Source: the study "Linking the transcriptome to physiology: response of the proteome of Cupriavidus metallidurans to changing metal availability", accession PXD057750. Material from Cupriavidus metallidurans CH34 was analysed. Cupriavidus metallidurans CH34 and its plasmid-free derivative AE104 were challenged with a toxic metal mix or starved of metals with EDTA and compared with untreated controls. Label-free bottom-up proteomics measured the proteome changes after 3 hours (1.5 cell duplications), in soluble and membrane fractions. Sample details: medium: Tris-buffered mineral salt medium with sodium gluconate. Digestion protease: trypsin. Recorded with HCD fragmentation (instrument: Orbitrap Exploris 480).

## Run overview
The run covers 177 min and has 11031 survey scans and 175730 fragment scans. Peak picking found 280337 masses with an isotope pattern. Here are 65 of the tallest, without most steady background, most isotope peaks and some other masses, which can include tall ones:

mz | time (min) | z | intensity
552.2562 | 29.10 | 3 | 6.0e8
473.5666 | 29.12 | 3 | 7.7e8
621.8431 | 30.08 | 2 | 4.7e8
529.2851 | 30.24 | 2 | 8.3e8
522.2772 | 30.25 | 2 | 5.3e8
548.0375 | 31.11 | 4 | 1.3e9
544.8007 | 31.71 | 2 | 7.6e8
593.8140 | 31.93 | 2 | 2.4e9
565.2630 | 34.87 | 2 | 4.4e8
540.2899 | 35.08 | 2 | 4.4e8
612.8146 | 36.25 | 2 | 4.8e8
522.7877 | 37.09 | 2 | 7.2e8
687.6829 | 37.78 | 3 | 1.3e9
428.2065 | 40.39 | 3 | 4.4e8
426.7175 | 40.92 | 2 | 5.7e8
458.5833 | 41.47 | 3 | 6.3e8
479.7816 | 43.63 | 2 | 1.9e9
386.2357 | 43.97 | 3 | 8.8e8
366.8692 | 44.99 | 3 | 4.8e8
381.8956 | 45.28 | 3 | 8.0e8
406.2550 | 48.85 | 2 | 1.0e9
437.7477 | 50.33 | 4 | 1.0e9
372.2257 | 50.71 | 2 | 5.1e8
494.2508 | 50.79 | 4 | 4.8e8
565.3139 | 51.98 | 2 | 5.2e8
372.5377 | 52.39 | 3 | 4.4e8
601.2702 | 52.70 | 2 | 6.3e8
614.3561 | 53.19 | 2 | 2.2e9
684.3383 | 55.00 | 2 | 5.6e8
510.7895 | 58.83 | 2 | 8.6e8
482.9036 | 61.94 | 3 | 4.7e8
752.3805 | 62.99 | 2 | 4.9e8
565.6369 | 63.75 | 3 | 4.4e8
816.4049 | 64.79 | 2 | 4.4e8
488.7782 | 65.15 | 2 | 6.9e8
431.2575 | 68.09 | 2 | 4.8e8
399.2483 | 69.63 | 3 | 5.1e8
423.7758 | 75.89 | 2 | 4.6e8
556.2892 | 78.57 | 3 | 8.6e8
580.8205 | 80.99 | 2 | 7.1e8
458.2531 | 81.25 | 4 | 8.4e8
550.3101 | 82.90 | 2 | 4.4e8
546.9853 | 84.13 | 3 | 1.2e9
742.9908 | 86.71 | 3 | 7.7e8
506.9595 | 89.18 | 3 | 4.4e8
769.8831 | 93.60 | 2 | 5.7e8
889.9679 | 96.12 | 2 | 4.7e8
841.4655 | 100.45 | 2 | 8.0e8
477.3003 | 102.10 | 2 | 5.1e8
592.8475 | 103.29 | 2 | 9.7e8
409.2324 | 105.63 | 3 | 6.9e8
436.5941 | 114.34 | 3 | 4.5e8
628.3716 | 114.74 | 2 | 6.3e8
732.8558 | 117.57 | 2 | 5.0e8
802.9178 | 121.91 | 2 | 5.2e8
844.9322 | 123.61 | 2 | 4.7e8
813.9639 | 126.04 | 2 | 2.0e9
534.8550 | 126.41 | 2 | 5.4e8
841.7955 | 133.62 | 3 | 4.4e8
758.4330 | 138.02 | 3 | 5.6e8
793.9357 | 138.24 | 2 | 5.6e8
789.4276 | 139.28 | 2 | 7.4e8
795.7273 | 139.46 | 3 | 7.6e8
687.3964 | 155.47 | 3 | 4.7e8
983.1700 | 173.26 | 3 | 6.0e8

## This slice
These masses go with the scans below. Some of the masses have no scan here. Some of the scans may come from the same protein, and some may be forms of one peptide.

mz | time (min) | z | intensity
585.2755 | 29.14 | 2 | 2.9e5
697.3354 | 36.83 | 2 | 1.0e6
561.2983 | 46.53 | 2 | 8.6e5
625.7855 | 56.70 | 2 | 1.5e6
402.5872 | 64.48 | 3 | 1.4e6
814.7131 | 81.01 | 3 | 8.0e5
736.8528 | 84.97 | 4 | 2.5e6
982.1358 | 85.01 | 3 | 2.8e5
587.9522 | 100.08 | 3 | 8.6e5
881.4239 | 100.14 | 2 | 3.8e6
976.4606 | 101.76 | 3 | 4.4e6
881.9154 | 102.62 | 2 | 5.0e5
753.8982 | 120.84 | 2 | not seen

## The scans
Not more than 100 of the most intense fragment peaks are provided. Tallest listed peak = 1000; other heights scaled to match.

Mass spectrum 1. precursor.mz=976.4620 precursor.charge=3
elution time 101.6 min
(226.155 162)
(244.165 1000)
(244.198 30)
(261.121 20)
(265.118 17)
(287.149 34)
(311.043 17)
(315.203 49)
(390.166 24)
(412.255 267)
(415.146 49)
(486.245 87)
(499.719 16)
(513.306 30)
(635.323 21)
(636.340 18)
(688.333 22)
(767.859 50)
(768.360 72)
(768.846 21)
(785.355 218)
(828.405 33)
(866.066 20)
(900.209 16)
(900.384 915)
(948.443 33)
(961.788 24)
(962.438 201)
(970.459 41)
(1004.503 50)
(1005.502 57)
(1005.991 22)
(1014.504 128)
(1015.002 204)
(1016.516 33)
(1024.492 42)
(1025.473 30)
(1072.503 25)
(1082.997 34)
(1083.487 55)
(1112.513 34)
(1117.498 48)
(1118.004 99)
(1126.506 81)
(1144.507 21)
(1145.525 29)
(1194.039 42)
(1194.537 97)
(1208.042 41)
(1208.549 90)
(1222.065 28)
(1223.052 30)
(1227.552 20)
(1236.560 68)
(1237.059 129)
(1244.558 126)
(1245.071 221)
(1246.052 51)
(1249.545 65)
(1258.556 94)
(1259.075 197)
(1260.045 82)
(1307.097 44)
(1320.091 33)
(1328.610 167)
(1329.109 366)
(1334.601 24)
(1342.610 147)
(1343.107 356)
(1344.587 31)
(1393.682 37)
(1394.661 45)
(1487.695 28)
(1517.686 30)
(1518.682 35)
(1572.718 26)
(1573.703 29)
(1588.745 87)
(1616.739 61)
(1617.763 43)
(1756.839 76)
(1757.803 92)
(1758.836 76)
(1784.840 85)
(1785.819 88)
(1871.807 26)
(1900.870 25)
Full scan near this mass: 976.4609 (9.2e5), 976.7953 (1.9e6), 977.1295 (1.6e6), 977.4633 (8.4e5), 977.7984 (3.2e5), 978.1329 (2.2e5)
Sequence: (pyro)-QAFRPSDDPFFSRPYEPSGSYTPAPK, probability 90%
Source protein: DEAD-box ATP-dependent RNA helicase RhpA (rhlE, Q1LK67)
Annotation: 244.165 (y2), 315.203 (y3), 412.255 (y4), 513.306 (y5), 1004.503 (y10), 1393.682 (y13), 1014.504 (y18^2+), 486.245 (b4), 785.355 (b7), 900.384 (b8), 1144.507 (b10), 767.859 (b13^2+), 962.438 (b16^2+), 1082.997 (b19^2+), 1126.506 (b20^2+), 1208.042 (b21^2+), 1258.556 (b22^2+), 1307.097 (b23^2+), 1342.610 (b24^2+), 226.155 (y2-18), 688.333 (y13-18^2+), 1005.502 (y18-18^2+), 1005.991 (y18-17^2+), 1517.686 (b13-17), 1117.498 (b20-18^2+), 1118.004 (b20-17^2+), 1249.545 (b22-18^2+), 970.459 (precursor-18^3+), 261.121 (int(PY)), 265.118 (int(YT)), 390.166 (int(PYE)), 415.146 (int(PSDD)), 768.360 (b13^2+ isotope), 1015.002 (y18^2+ isotope), 1208.549 (b21^2+ isotope), 1343.107 (b24^2+ isotope), 1518.682 (b13-17 isotope)

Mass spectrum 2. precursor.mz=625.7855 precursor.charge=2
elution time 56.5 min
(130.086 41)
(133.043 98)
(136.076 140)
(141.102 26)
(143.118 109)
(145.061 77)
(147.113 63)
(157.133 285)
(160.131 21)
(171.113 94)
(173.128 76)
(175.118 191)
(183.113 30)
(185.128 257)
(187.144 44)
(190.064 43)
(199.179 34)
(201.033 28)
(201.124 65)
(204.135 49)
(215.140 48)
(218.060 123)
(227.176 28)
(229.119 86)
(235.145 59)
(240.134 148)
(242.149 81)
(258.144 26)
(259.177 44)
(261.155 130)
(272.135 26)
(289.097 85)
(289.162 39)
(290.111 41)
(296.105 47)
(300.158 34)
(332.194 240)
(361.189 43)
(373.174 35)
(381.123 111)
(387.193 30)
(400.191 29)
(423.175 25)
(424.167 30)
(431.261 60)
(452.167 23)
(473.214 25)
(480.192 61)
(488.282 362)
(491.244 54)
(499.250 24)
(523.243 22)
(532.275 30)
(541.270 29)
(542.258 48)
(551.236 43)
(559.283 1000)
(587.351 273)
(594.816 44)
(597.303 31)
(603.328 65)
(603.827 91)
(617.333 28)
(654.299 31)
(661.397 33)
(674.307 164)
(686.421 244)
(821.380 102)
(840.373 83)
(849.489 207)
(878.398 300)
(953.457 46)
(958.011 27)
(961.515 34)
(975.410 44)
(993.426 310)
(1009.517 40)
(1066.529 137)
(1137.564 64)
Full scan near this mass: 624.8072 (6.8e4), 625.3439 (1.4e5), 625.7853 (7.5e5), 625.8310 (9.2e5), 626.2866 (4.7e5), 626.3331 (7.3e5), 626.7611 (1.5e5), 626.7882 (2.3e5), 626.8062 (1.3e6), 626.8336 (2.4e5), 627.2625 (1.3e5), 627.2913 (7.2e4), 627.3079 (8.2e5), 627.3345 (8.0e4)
Sequence: GSLDGFDPTGER, probability 99%
Source protein: DEAD-box ATP-dependent RNA helicase RhpA (rhlE, Q1LK67)
Annotation: 175.118 (y1), 559.283 (y5), 674.307 (y6), 821.380 (y7), 878.398 (y8), 993.426 (y9), 145.061 (b2), 258.144 (b3), 373.174 (b4), 541.270 (y5-18), 542.258 (y5-17), 975.410 (y9-18), 240.134 (b3-18)
Likely also present: LAGC(cam)YVVGVAGGK (2+), giving 147.113 (y1), 185.128 (b2), 204.135 (y2), 242.149 (b3), 261.155 (y3), 332.194 (y4), 431.261 (y5), 488.282 (y6), 587.351 (y7), 686.421 (y8), 1009.517 (y10), 1066.529 (y11), 1137.564 (y12)

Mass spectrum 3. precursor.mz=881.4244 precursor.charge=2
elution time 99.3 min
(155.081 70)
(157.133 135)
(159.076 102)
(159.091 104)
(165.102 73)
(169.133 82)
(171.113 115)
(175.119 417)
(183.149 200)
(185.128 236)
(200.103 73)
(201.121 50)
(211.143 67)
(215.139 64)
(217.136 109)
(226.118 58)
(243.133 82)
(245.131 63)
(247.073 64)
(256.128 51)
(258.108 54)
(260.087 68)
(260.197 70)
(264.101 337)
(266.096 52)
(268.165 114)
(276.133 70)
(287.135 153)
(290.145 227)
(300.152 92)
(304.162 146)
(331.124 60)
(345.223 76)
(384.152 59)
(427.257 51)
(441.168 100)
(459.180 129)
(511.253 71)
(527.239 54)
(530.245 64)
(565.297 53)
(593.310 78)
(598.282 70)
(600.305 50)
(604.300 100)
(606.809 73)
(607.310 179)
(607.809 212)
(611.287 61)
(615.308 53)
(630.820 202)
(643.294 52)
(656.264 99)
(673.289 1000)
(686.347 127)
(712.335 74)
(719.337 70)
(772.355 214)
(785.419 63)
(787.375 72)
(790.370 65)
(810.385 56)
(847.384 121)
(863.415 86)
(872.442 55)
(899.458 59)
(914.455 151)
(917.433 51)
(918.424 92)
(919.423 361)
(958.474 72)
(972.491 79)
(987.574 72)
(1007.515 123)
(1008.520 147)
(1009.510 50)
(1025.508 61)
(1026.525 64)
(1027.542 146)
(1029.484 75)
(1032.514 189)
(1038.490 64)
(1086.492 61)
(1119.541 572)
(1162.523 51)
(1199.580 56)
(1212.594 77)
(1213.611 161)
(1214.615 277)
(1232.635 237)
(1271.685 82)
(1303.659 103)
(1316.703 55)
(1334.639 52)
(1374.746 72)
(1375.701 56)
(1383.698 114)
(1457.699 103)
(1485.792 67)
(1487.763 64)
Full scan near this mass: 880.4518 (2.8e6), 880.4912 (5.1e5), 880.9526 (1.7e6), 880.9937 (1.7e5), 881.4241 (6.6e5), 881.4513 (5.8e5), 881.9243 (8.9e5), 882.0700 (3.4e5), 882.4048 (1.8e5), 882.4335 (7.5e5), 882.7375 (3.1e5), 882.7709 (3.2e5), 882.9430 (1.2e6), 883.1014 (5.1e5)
Sequence: AGASGDALSIFVPGNDDR, probability 99%
Source protein: DEAD-box ATP-dependent RNA helicase RhpA (rhlE, Q1LK67)
Annotation: 175.119 (y1), 290.145 (y2), 673.289 (y6), 772.355 (y7), 919.423 (y8), 1032.514 (y9), 1119.541 (y10), 1232.635 (y11), 1303.659 (y12), 200.103 (b3), 287.135 (b4), 459.180 (b6), 643.294 (b8), 656.264 (y6-17), 1214.615 (y11-18), 607.809 (y11-18^2+), 1457.699 (y14-18), 441.168 (b6-18), 712.335 (b9-18), 972.491 (b11-18), 615.308 (a8), 155.081 (int(PG)), 157.133 (int(AL-28)), 159.076 (int(AS)), 185.128 (int(AL)), 201.121 (int(LS)), 260.087 (int(SGD)), 331.124 (int(ASGD)), 384.152 (int(PGND))

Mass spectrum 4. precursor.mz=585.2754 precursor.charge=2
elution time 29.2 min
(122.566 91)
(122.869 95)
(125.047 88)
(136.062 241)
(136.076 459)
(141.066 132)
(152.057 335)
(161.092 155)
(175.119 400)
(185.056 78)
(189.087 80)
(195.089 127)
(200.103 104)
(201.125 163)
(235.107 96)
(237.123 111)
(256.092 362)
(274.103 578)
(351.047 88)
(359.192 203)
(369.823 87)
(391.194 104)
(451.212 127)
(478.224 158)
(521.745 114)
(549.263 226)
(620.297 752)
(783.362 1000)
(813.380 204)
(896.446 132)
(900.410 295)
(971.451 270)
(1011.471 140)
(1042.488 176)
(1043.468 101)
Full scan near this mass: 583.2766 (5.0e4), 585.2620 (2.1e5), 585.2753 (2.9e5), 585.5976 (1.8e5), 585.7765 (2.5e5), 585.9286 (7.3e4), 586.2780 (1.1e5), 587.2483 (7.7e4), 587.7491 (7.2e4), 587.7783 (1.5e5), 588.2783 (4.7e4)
Sequence: ASDLYAASTDR, probability 99%
Source protein: Amidase (Rmet_4787, Q1LDX7)
Annotation: 175.119 (y1), 391.194 (y3), 478.224 (y4), 549.263 (y5), 620.297 (y6), 783.362 (y7), 896.446 (y8), 1011.471 (y9), 274.103 (b3), 141.066 (b2-18), 256.092 (b3-18), 161.092 (int(ST-28)), 189.087 (int(ST)), 235.107 (int(YA)), 136.076 (Y immonium)

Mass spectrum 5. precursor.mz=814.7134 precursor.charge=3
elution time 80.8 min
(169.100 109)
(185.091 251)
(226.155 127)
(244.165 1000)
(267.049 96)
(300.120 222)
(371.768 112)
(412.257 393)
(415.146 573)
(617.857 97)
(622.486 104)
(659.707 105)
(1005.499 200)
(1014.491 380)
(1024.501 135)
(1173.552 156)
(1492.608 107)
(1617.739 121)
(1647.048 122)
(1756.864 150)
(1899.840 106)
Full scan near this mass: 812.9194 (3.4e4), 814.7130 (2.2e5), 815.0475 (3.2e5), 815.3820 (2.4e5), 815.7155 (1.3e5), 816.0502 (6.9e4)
Relative to scan 1, this peptide measures about 485.25 Da lighter. Recurring here: scan 1's y2, y4 and y18^2+. Shifted by that mass: that scan's b8 to 415.146 (b4 here).
Sequence: PSDDPFFSRPYEPSGSYTPAPK, probability 60%
Source protein: DEAD-box ATP-dependent RNA helicase RhpA (rhlE, Q1LK67), if the peptide is right
Annotation: 244.165 (y2), 412.257 (y4), 1014.491 (y18^2+), 185.091 (b2), 300.120 (b3), 415.146 (b4), 226.155 (y2-18), 1005.499 (y18-18^2+)

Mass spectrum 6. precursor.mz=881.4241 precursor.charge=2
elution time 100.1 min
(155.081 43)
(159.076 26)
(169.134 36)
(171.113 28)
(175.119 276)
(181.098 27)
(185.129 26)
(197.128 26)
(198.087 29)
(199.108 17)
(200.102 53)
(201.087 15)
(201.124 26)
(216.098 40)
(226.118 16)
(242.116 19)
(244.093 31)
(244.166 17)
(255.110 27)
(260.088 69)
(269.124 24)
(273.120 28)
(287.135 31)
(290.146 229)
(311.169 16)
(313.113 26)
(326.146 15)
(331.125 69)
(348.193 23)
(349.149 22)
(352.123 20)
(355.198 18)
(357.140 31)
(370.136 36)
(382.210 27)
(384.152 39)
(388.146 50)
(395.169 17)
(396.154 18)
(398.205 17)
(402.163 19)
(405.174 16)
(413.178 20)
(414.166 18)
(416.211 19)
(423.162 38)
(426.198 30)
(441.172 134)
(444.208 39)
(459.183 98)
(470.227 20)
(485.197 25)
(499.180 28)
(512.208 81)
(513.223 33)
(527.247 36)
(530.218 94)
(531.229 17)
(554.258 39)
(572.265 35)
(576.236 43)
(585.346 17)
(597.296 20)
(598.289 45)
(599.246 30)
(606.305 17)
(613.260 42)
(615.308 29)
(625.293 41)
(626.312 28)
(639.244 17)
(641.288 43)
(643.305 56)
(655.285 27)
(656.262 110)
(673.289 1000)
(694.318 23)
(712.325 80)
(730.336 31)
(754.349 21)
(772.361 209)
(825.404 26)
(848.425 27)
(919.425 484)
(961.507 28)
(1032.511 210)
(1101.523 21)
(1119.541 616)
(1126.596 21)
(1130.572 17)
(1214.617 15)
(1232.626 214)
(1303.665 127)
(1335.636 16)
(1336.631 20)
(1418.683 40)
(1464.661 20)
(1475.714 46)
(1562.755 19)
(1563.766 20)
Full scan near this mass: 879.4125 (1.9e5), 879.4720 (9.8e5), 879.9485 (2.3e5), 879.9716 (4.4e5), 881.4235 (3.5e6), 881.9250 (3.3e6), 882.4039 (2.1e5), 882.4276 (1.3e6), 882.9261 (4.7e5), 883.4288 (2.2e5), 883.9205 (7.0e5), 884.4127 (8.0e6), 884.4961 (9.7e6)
Same precursor as scan 3. Recurring here: that scan's y2, y6, y7, y8, y9, y10, y11 and y12.
Sequence: AGASGDALSIFVPGNDDR, probability 99%
Source protein: DEAD-box ATP-dependent RNA helicase RhpA (rhlE, Q1LK67)
Annotation: 175.119 (y1), 290.146 (y2), 405.174 (y3), 576.236 (y5), 673.289 (y6), 772.361 (y7), 919.425 (y8), 1032.511 (y9), 1119.541 (y10), 1232.626 (y11), 1303.665 (y12), 1418.683 (y13), 1475.714 (y14), 1562.755 (y15), 200.102 (b3), 287.135 (b4), 459.183 (b6), 530.218 (b7), 643.305 (b8), 730.336 (b9), 273.120 (y2-17), 388.146 (y3-17), 655.285 (y6-18), 656.262 (y6-17), 754.349 (y7-18), 1101.523 (y10-18), 1214.617 (y11-18), 269.124 (b4-18), 326.146 (b5-18), 441.172 (b6-18), 512.208 (b7-18), 625.293 (b8-18), 712.325 (b9-18), 825.404 (b10-18), 615.308 (a8), 155.081 (int(PG)), 159.076 (int(AS)), 169.134 (int(VP-28)), 185.129 (int(AL)), 197.128 (int(VP)), 198.087 (int(GAS-18)), 201.124 (int(LS)), 216.098 (int(GAS)), 244.093 (int(GDA)), 260.088 (int(SGD)), 331.125 (int(ASGD)), 348.193 (int(SIF)), 384.152 (int(PGND)), 499.180 (int(PGNDD)), 1563.766 (y15 isotope)

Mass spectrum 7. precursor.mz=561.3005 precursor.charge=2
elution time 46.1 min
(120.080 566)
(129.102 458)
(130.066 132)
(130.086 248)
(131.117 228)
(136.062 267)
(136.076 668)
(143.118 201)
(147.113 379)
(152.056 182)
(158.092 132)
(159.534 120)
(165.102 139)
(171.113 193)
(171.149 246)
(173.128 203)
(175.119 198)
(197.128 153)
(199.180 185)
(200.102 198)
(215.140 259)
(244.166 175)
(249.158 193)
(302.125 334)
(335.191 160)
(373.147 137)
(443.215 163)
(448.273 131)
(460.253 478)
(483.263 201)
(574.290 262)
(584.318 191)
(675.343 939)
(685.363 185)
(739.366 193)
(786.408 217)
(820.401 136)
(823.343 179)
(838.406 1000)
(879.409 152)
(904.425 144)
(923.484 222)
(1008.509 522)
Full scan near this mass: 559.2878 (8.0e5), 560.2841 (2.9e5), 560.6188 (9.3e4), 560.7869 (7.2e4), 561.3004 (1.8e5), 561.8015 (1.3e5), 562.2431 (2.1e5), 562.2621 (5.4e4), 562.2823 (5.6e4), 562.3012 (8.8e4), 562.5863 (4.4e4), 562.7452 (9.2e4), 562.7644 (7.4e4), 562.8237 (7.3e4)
Sequence: LGLYTNPSTR, probability 99%
Source protein: Amidase (Rmet_4787, Q1LDX7)
Annotation: 175.119 (y1), 460.253 (y4), 574.290 (y5), 675.343 (y6), 838.406 (y7), 1008.509 (y9), 171.113 (b2), 158.092 (y1-17), 820.401 (y7-18), 143.118 (a2), 136.076 (Y immonium)

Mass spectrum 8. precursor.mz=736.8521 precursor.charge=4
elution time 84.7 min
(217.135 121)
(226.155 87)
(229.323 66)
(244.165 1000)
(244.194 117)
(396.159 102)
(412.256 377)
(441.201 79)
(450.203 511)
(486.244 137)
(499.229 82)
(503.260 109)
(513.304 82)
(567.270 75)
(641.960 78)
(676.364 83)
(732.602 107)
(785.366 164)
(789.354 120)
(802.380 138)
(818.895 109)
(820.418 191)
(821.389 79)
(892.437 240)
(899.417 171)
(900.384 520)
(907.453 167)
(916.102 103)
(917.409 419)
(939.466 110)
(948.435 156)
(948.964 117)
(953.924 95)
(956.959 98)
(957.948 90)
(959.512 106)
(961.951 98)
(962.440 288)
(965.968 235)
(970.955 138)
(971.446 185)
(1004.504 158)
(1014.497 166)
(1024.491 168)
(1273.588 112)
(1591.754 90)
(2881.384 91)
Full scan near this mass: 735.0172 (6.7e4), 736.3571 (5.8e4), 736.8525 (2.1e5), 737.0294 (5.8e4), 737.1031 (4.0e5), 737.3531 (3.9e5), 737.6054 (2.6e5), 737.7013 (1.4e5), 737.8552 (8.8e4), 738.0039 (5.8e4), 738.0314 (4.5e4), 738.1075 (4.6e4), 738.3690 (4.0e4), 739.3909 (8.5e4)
Against scan 1, this peptide measures about 17.02 Da heavier. The peaks in common include scan 1's y2, y4, y5, y10 and y18^2+. Shifted by that mass, divided by the ion's charge: that scan's b7 to 802.380, b8 to 917.409, b16^2+ to 970.955.
Sequence: QAFRPSDDPFFSRPYEPSGSYTPAPK, probability 99%
Source protein: DEAD-box ATP-dependent RNA helicase RhpA (rhlE, Q1LK67)
Annotation: 244.165 (y2), 412.256 (y4), 513.304 (y5), 676.364 (y6), 820.418 (y8), 907.453 (y9), 1004.504 (y10), 567.270 (y11^2+), 818.895 (y15^2+), 892.437 (y16^2+), 965.968 (y17^2+), 1014.497 (y18^2+), 802.380 (b7), 917.409 (b8), 970.955 (b16^2+), 226.155 (y2-18), 956.959 (y17-18^2+), 486.244 (b4-17), 785.366 (b7-17), 900.384 (b8-17), 450.203 (b8-18^2+), 499.229 (b9-17^2+), 961.951 (b16-18^2+), 962.440 (b16-17^2+), 732.602 (precursor-17^4+)

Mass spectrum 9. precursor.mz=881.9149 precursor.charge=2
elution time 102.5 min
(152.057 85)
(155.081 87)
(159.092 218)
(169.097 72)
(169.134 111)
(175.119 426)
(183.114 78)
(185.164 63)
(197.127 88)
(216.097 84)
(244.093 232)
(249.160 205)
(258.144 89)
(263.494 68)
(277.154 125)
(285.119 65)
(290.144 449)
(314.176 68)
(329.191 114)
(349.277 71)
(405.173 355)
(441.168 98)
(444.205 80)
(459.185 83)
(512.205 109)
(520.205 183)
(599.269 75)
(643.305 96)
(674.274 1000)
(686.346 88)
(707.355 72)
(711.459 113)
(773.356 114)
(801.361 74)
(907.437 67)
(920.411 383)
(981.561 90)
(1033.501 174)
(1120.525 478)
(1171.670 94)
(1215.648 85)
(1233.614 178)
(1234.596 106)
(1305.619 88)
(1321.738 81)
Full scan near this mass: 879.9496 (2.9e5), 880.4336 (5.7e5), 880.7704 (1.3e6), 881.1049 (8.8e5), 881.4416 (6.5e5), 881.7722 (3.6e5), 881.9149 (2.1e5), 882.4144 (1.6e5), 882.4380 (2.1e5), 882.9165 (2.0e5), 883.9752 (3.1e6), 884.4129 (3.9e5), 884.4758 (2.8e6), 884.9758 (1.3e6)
Compared with scan 3, this peptide measures about 0.98 Da heavier. Recurring here: scan 3's b6, b8, y1 and y2. Moved by the same mass: scan 3's y6 to 674.274, y8 to 920.411, y9 to 1033.501, y10 to 1120.525, y11 to 1233.614.
Sequence: AGASGDALSIFVPGN(deam)DDR, probability 98%
Source protein: DEAD-box ATP-dependent RNA helicase RhpA (rhlE, Q1LK67)
Annotation: 175.119 (y1), 290.144 (y2), 405.173 (y3), 520.205 (y4), 674.274 (y6), 920.411 (y8), 1033.501 (y9), 1120.525 (y10), 1233.614 (y11), 459.185 (b6), 643.305 (b8), 441.168 (b6-18), 512.205 (b7-18), 155.081 (int(PG)), 169.134 (int(VP-28)), 197.127 (int(VP)), 216.097 (int(GAS)), 244.093 (int(GDA))

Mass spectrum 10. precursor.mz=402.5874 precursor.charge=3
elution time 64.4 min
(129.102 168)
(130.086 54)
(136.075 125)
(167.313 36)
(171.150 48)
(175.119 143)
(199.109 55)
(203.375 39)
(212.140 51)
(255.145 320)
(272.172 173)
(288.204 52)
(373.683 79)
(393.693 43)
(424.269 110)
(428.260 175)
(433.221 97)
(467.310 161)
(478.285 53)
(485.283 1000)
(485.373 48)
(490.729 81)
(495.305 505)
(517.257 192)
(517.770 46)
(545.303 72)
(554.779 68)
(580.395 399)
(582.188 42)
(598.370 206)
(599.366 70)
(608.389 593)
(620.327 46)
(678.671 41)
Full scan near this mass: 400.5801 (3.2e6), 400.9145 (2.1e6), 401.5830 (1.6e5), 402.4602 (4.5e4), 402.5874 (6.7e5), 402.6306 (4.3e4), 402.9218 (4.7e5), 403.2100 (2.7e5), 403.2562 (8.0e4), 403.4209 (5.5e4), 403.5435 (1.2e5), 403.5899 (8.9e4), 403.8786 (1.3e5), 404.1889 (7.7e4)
Sequence: RPVAALLGGVPR, probability 99%
Source protein: DEAD-box ATP-dependent RNA helicase RhpA (rhlE, Q1LK67)
Annotation: 175.119 (y1), 272.172 (y2), 428.260 (y4), 485.283 (y5), 598.370 (y6), 424.269 (b4), 495.305 (b5), 608.389 (b6), 255.145 (y2-17), 478.285 (b5-17), 467.310 (a5), 580.395 (a6)

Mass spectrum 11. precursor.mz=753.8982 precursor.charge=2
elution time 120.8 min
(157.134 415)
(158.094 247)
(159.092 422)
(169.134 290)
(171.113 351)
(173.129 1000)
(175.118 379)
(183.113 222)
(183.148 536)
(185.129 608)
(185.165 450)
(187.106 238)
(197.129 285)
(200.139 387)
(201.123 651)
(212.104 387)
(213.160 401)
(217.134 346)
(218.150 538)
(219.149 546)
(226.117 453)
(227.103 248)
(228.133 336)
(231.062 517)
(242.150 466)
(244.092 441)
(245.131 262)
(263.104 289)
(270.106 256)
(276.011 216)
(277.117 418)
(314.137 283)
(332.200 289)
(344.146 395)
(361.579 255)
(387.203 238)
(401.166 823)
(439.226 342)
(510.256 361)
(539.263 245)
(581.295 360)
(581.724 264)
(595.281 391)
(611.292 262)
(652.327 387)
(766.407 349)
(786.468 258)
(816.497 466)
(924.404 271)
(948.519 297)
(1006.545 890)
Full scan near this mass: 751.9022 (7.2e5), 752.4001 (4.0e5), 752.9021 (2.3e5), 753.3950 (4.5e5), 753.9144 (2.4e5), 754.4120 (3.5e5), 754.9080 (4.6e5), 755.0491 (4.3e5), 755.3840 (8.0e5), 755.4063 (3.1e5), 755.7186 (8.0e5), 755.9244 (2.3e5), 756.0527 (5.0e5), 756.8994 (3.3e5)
Sequence: DDLGVLQLAAAYEK as its M+1 isotope, probability 99%
Source protein: Amidase (Rmet_4787, Q1LDX7)
Annotation: 439.226 (y3), 510.256 (y4), 581.295 (y5), 652.327 (y6), 1006.545 (y9), 231.062 (b2), 344.146 (b3), 401.166 (b4)

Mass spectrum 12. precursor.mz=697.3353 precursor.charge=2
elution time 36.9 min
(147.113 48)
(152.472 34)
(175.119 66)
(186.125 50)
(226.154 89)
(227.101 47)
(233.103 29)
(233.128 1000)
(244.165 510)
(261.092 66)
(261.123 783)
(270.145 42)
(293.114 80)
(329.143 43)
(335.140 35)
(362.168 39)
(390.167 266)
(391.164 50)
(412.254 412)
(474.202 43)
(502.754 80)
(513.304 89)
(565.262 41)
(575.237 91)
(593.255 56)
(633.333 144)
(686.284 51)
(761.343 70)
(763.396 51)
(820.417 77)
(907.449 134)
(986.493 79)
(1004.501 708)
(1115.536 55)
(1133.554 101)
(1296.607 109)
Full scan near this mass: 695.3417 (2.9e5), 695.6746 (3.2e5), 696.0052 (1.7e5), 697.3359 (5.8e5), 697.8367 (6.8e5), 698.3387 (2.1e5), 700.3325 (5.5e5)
Compared with scan 8, this peptide measures about 1550.72 Da lighter. Recurring here: that scan's y2, y4, y5, y8, y9 and y10.
Sequence: PYEPSGSYTPAPK, probability 99%
Source protein: DEAD-box ATP-dependent RNA helicase RhpA (rhlE, Q1LK67)
Annotation: 147.113 (y1), 244.165 (y2), 412.254 (y4), 513.304 (y5), 763.396 (y7), 820.417 (y8), 907.449 (y9), 1004.501 (y10), 502.754 (y10^2+), 1133.554 (y11), 1296.607 (y12), 261.123 (b2), 390.167 (b3), 226.154 (y2-18), 986.493 (y10-18), 1115.536 (y11-18), 233.128 (a2), 362.168 (a3), 227.101 (int(EP)), 270.145 (int(TPA)), 293.114 (int(YE)), 329.143 (int(PSGS)), 593.255 (int(PSGSYT))

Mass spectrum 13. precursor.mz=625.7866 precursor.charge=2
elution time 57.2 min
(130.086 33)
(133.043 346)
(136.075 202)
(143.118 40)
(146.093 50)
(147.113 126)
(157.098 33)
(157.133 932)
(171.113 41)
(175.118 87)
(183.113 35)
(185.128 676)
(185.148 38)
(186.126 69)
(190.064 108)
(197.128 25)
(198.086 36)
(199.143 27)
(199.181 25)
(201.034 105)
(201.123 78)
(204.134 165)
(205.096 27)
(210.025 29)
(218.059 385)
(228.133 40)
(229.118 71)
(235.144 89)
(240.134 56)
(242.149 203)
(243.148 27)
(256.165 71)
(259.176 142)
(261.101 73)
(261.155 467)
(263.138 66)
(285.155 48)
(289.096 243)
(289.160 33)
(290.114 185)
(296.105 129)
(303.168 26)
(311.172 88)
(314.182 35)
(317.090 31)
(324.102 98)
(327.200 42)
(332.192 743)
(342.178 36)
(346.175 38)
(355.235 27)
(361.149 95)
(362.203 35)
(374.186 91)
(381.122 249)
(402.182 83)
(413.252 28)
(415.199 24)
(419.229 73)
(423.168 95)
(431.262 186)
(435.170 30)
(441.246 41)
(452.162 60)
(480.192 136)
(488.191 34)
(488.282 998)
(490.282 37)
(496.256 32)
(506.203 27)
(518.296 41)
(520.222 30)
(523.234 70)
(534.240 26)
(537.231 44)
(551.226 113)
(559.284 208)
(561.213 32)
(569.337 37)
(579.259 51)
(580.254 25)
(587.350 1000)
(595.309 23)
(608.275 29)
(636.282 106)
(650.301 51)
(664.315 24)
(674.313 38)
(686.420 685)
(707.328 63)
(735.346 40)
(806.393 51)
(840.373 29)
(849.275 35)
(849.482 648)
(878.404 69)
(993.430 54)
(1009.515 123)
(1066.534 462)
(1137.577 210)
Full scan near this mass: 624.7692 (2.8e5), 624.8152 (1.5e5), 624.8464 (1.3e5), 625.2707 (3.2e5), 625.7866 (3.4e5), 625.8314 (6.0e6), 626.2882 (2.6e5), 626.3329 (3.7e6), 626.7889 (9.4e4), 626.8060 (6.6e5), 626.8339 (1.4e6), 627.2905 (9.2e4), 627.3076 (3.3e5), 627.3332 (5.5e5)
Same precursor as scan 2. Shared peaks include scan 2's y1, y5, y6, y8 and y9.
Sequence: GSLDGFDPTGER, probability 90%
Source protein: DEAD-box ATP-dependent RNA helicase RhpA (rhlE, Q1LK67)
Annotation: 175.118 (y1), 559.284 (y5), 674.313 (y6), 878.404 (y8), 993.430 (y9), 240.134 (b3-18)
Likely also present: LAGC(cam)YVVGVAGGK (2+), giving 147.113 (y1), 185.128 (b2), 204.134 (y2), 242.149 (b3), 261.155 (y3), 332.192 (y4), 402.182 (b4), 431.262 (y5), 488.282 (y6), 587.350 (y7), 664.315 (b6), 686.420 (y8), 849.482 (y9), 1009.515 (y10), 1066.534 (y11), 1137.577 (y12)

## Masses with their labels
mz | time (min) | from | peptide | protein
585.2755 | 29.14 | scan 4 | ASDLYAASTDR | Amidase (Q1LDX7)
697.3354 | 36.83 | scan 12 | PYEPSGSYTPAPK | rhlE
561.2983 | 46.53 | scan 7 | LGLYTNPSTR | Amidase (Q1LDX7)
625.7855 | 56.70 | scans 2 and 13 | GSLDGFDPTGER | rhlE
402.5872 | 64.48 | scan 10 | RPVAALLGGVPR | rhlE
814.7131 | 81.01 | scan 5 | PSDDPFFSRPYEPSGSYTPAPK (uncertain) | rhlE, if the peptide is right
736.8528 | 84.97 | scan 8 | QAFRPSDDPFFSRPYEPSGSYTPAPK | rhlE
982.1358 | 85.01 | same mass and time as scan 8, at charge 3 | QAFRPSDDPFFSRPYEPSGSYTPAPK | rhlE
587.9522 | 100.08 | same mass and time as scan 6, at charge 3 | AGASGDALSIFVPGNDDR | rhlE
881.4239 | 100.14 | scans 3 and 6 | AGASGDALSIFVPGNDDR | rhlE
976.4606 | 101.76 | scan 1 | (pyro)-QAFRPSDDPFFSRPYEPSGSYTPAPK | rhlE
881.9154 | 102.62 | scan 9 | AGASGDALSIFVPGN(deam)DDR | rhlE
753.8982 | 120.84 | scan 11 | DDLGVLQLAAAYEK as its M+1 isotope | Amidase (Q1LDX7)

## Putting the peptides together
- Scans 1, 2, 3, 6, 8, 9, 10, 12 and 13: 5 peptides of DEAD-box ATP-dependent RNA helicase RhpA (rhlE, Q1LK67). These scans cover residues 417-434, 450-461, 500-525 and 543-554 of its 556 residues. Scan 5 may belong here too.
- Scans 4, 7 and 11: 3 peptides of Amidase (Rmet_4787, Q1LDX7). These scans cover residues 353-362, 381-391 and 477-490 of its 505 residues.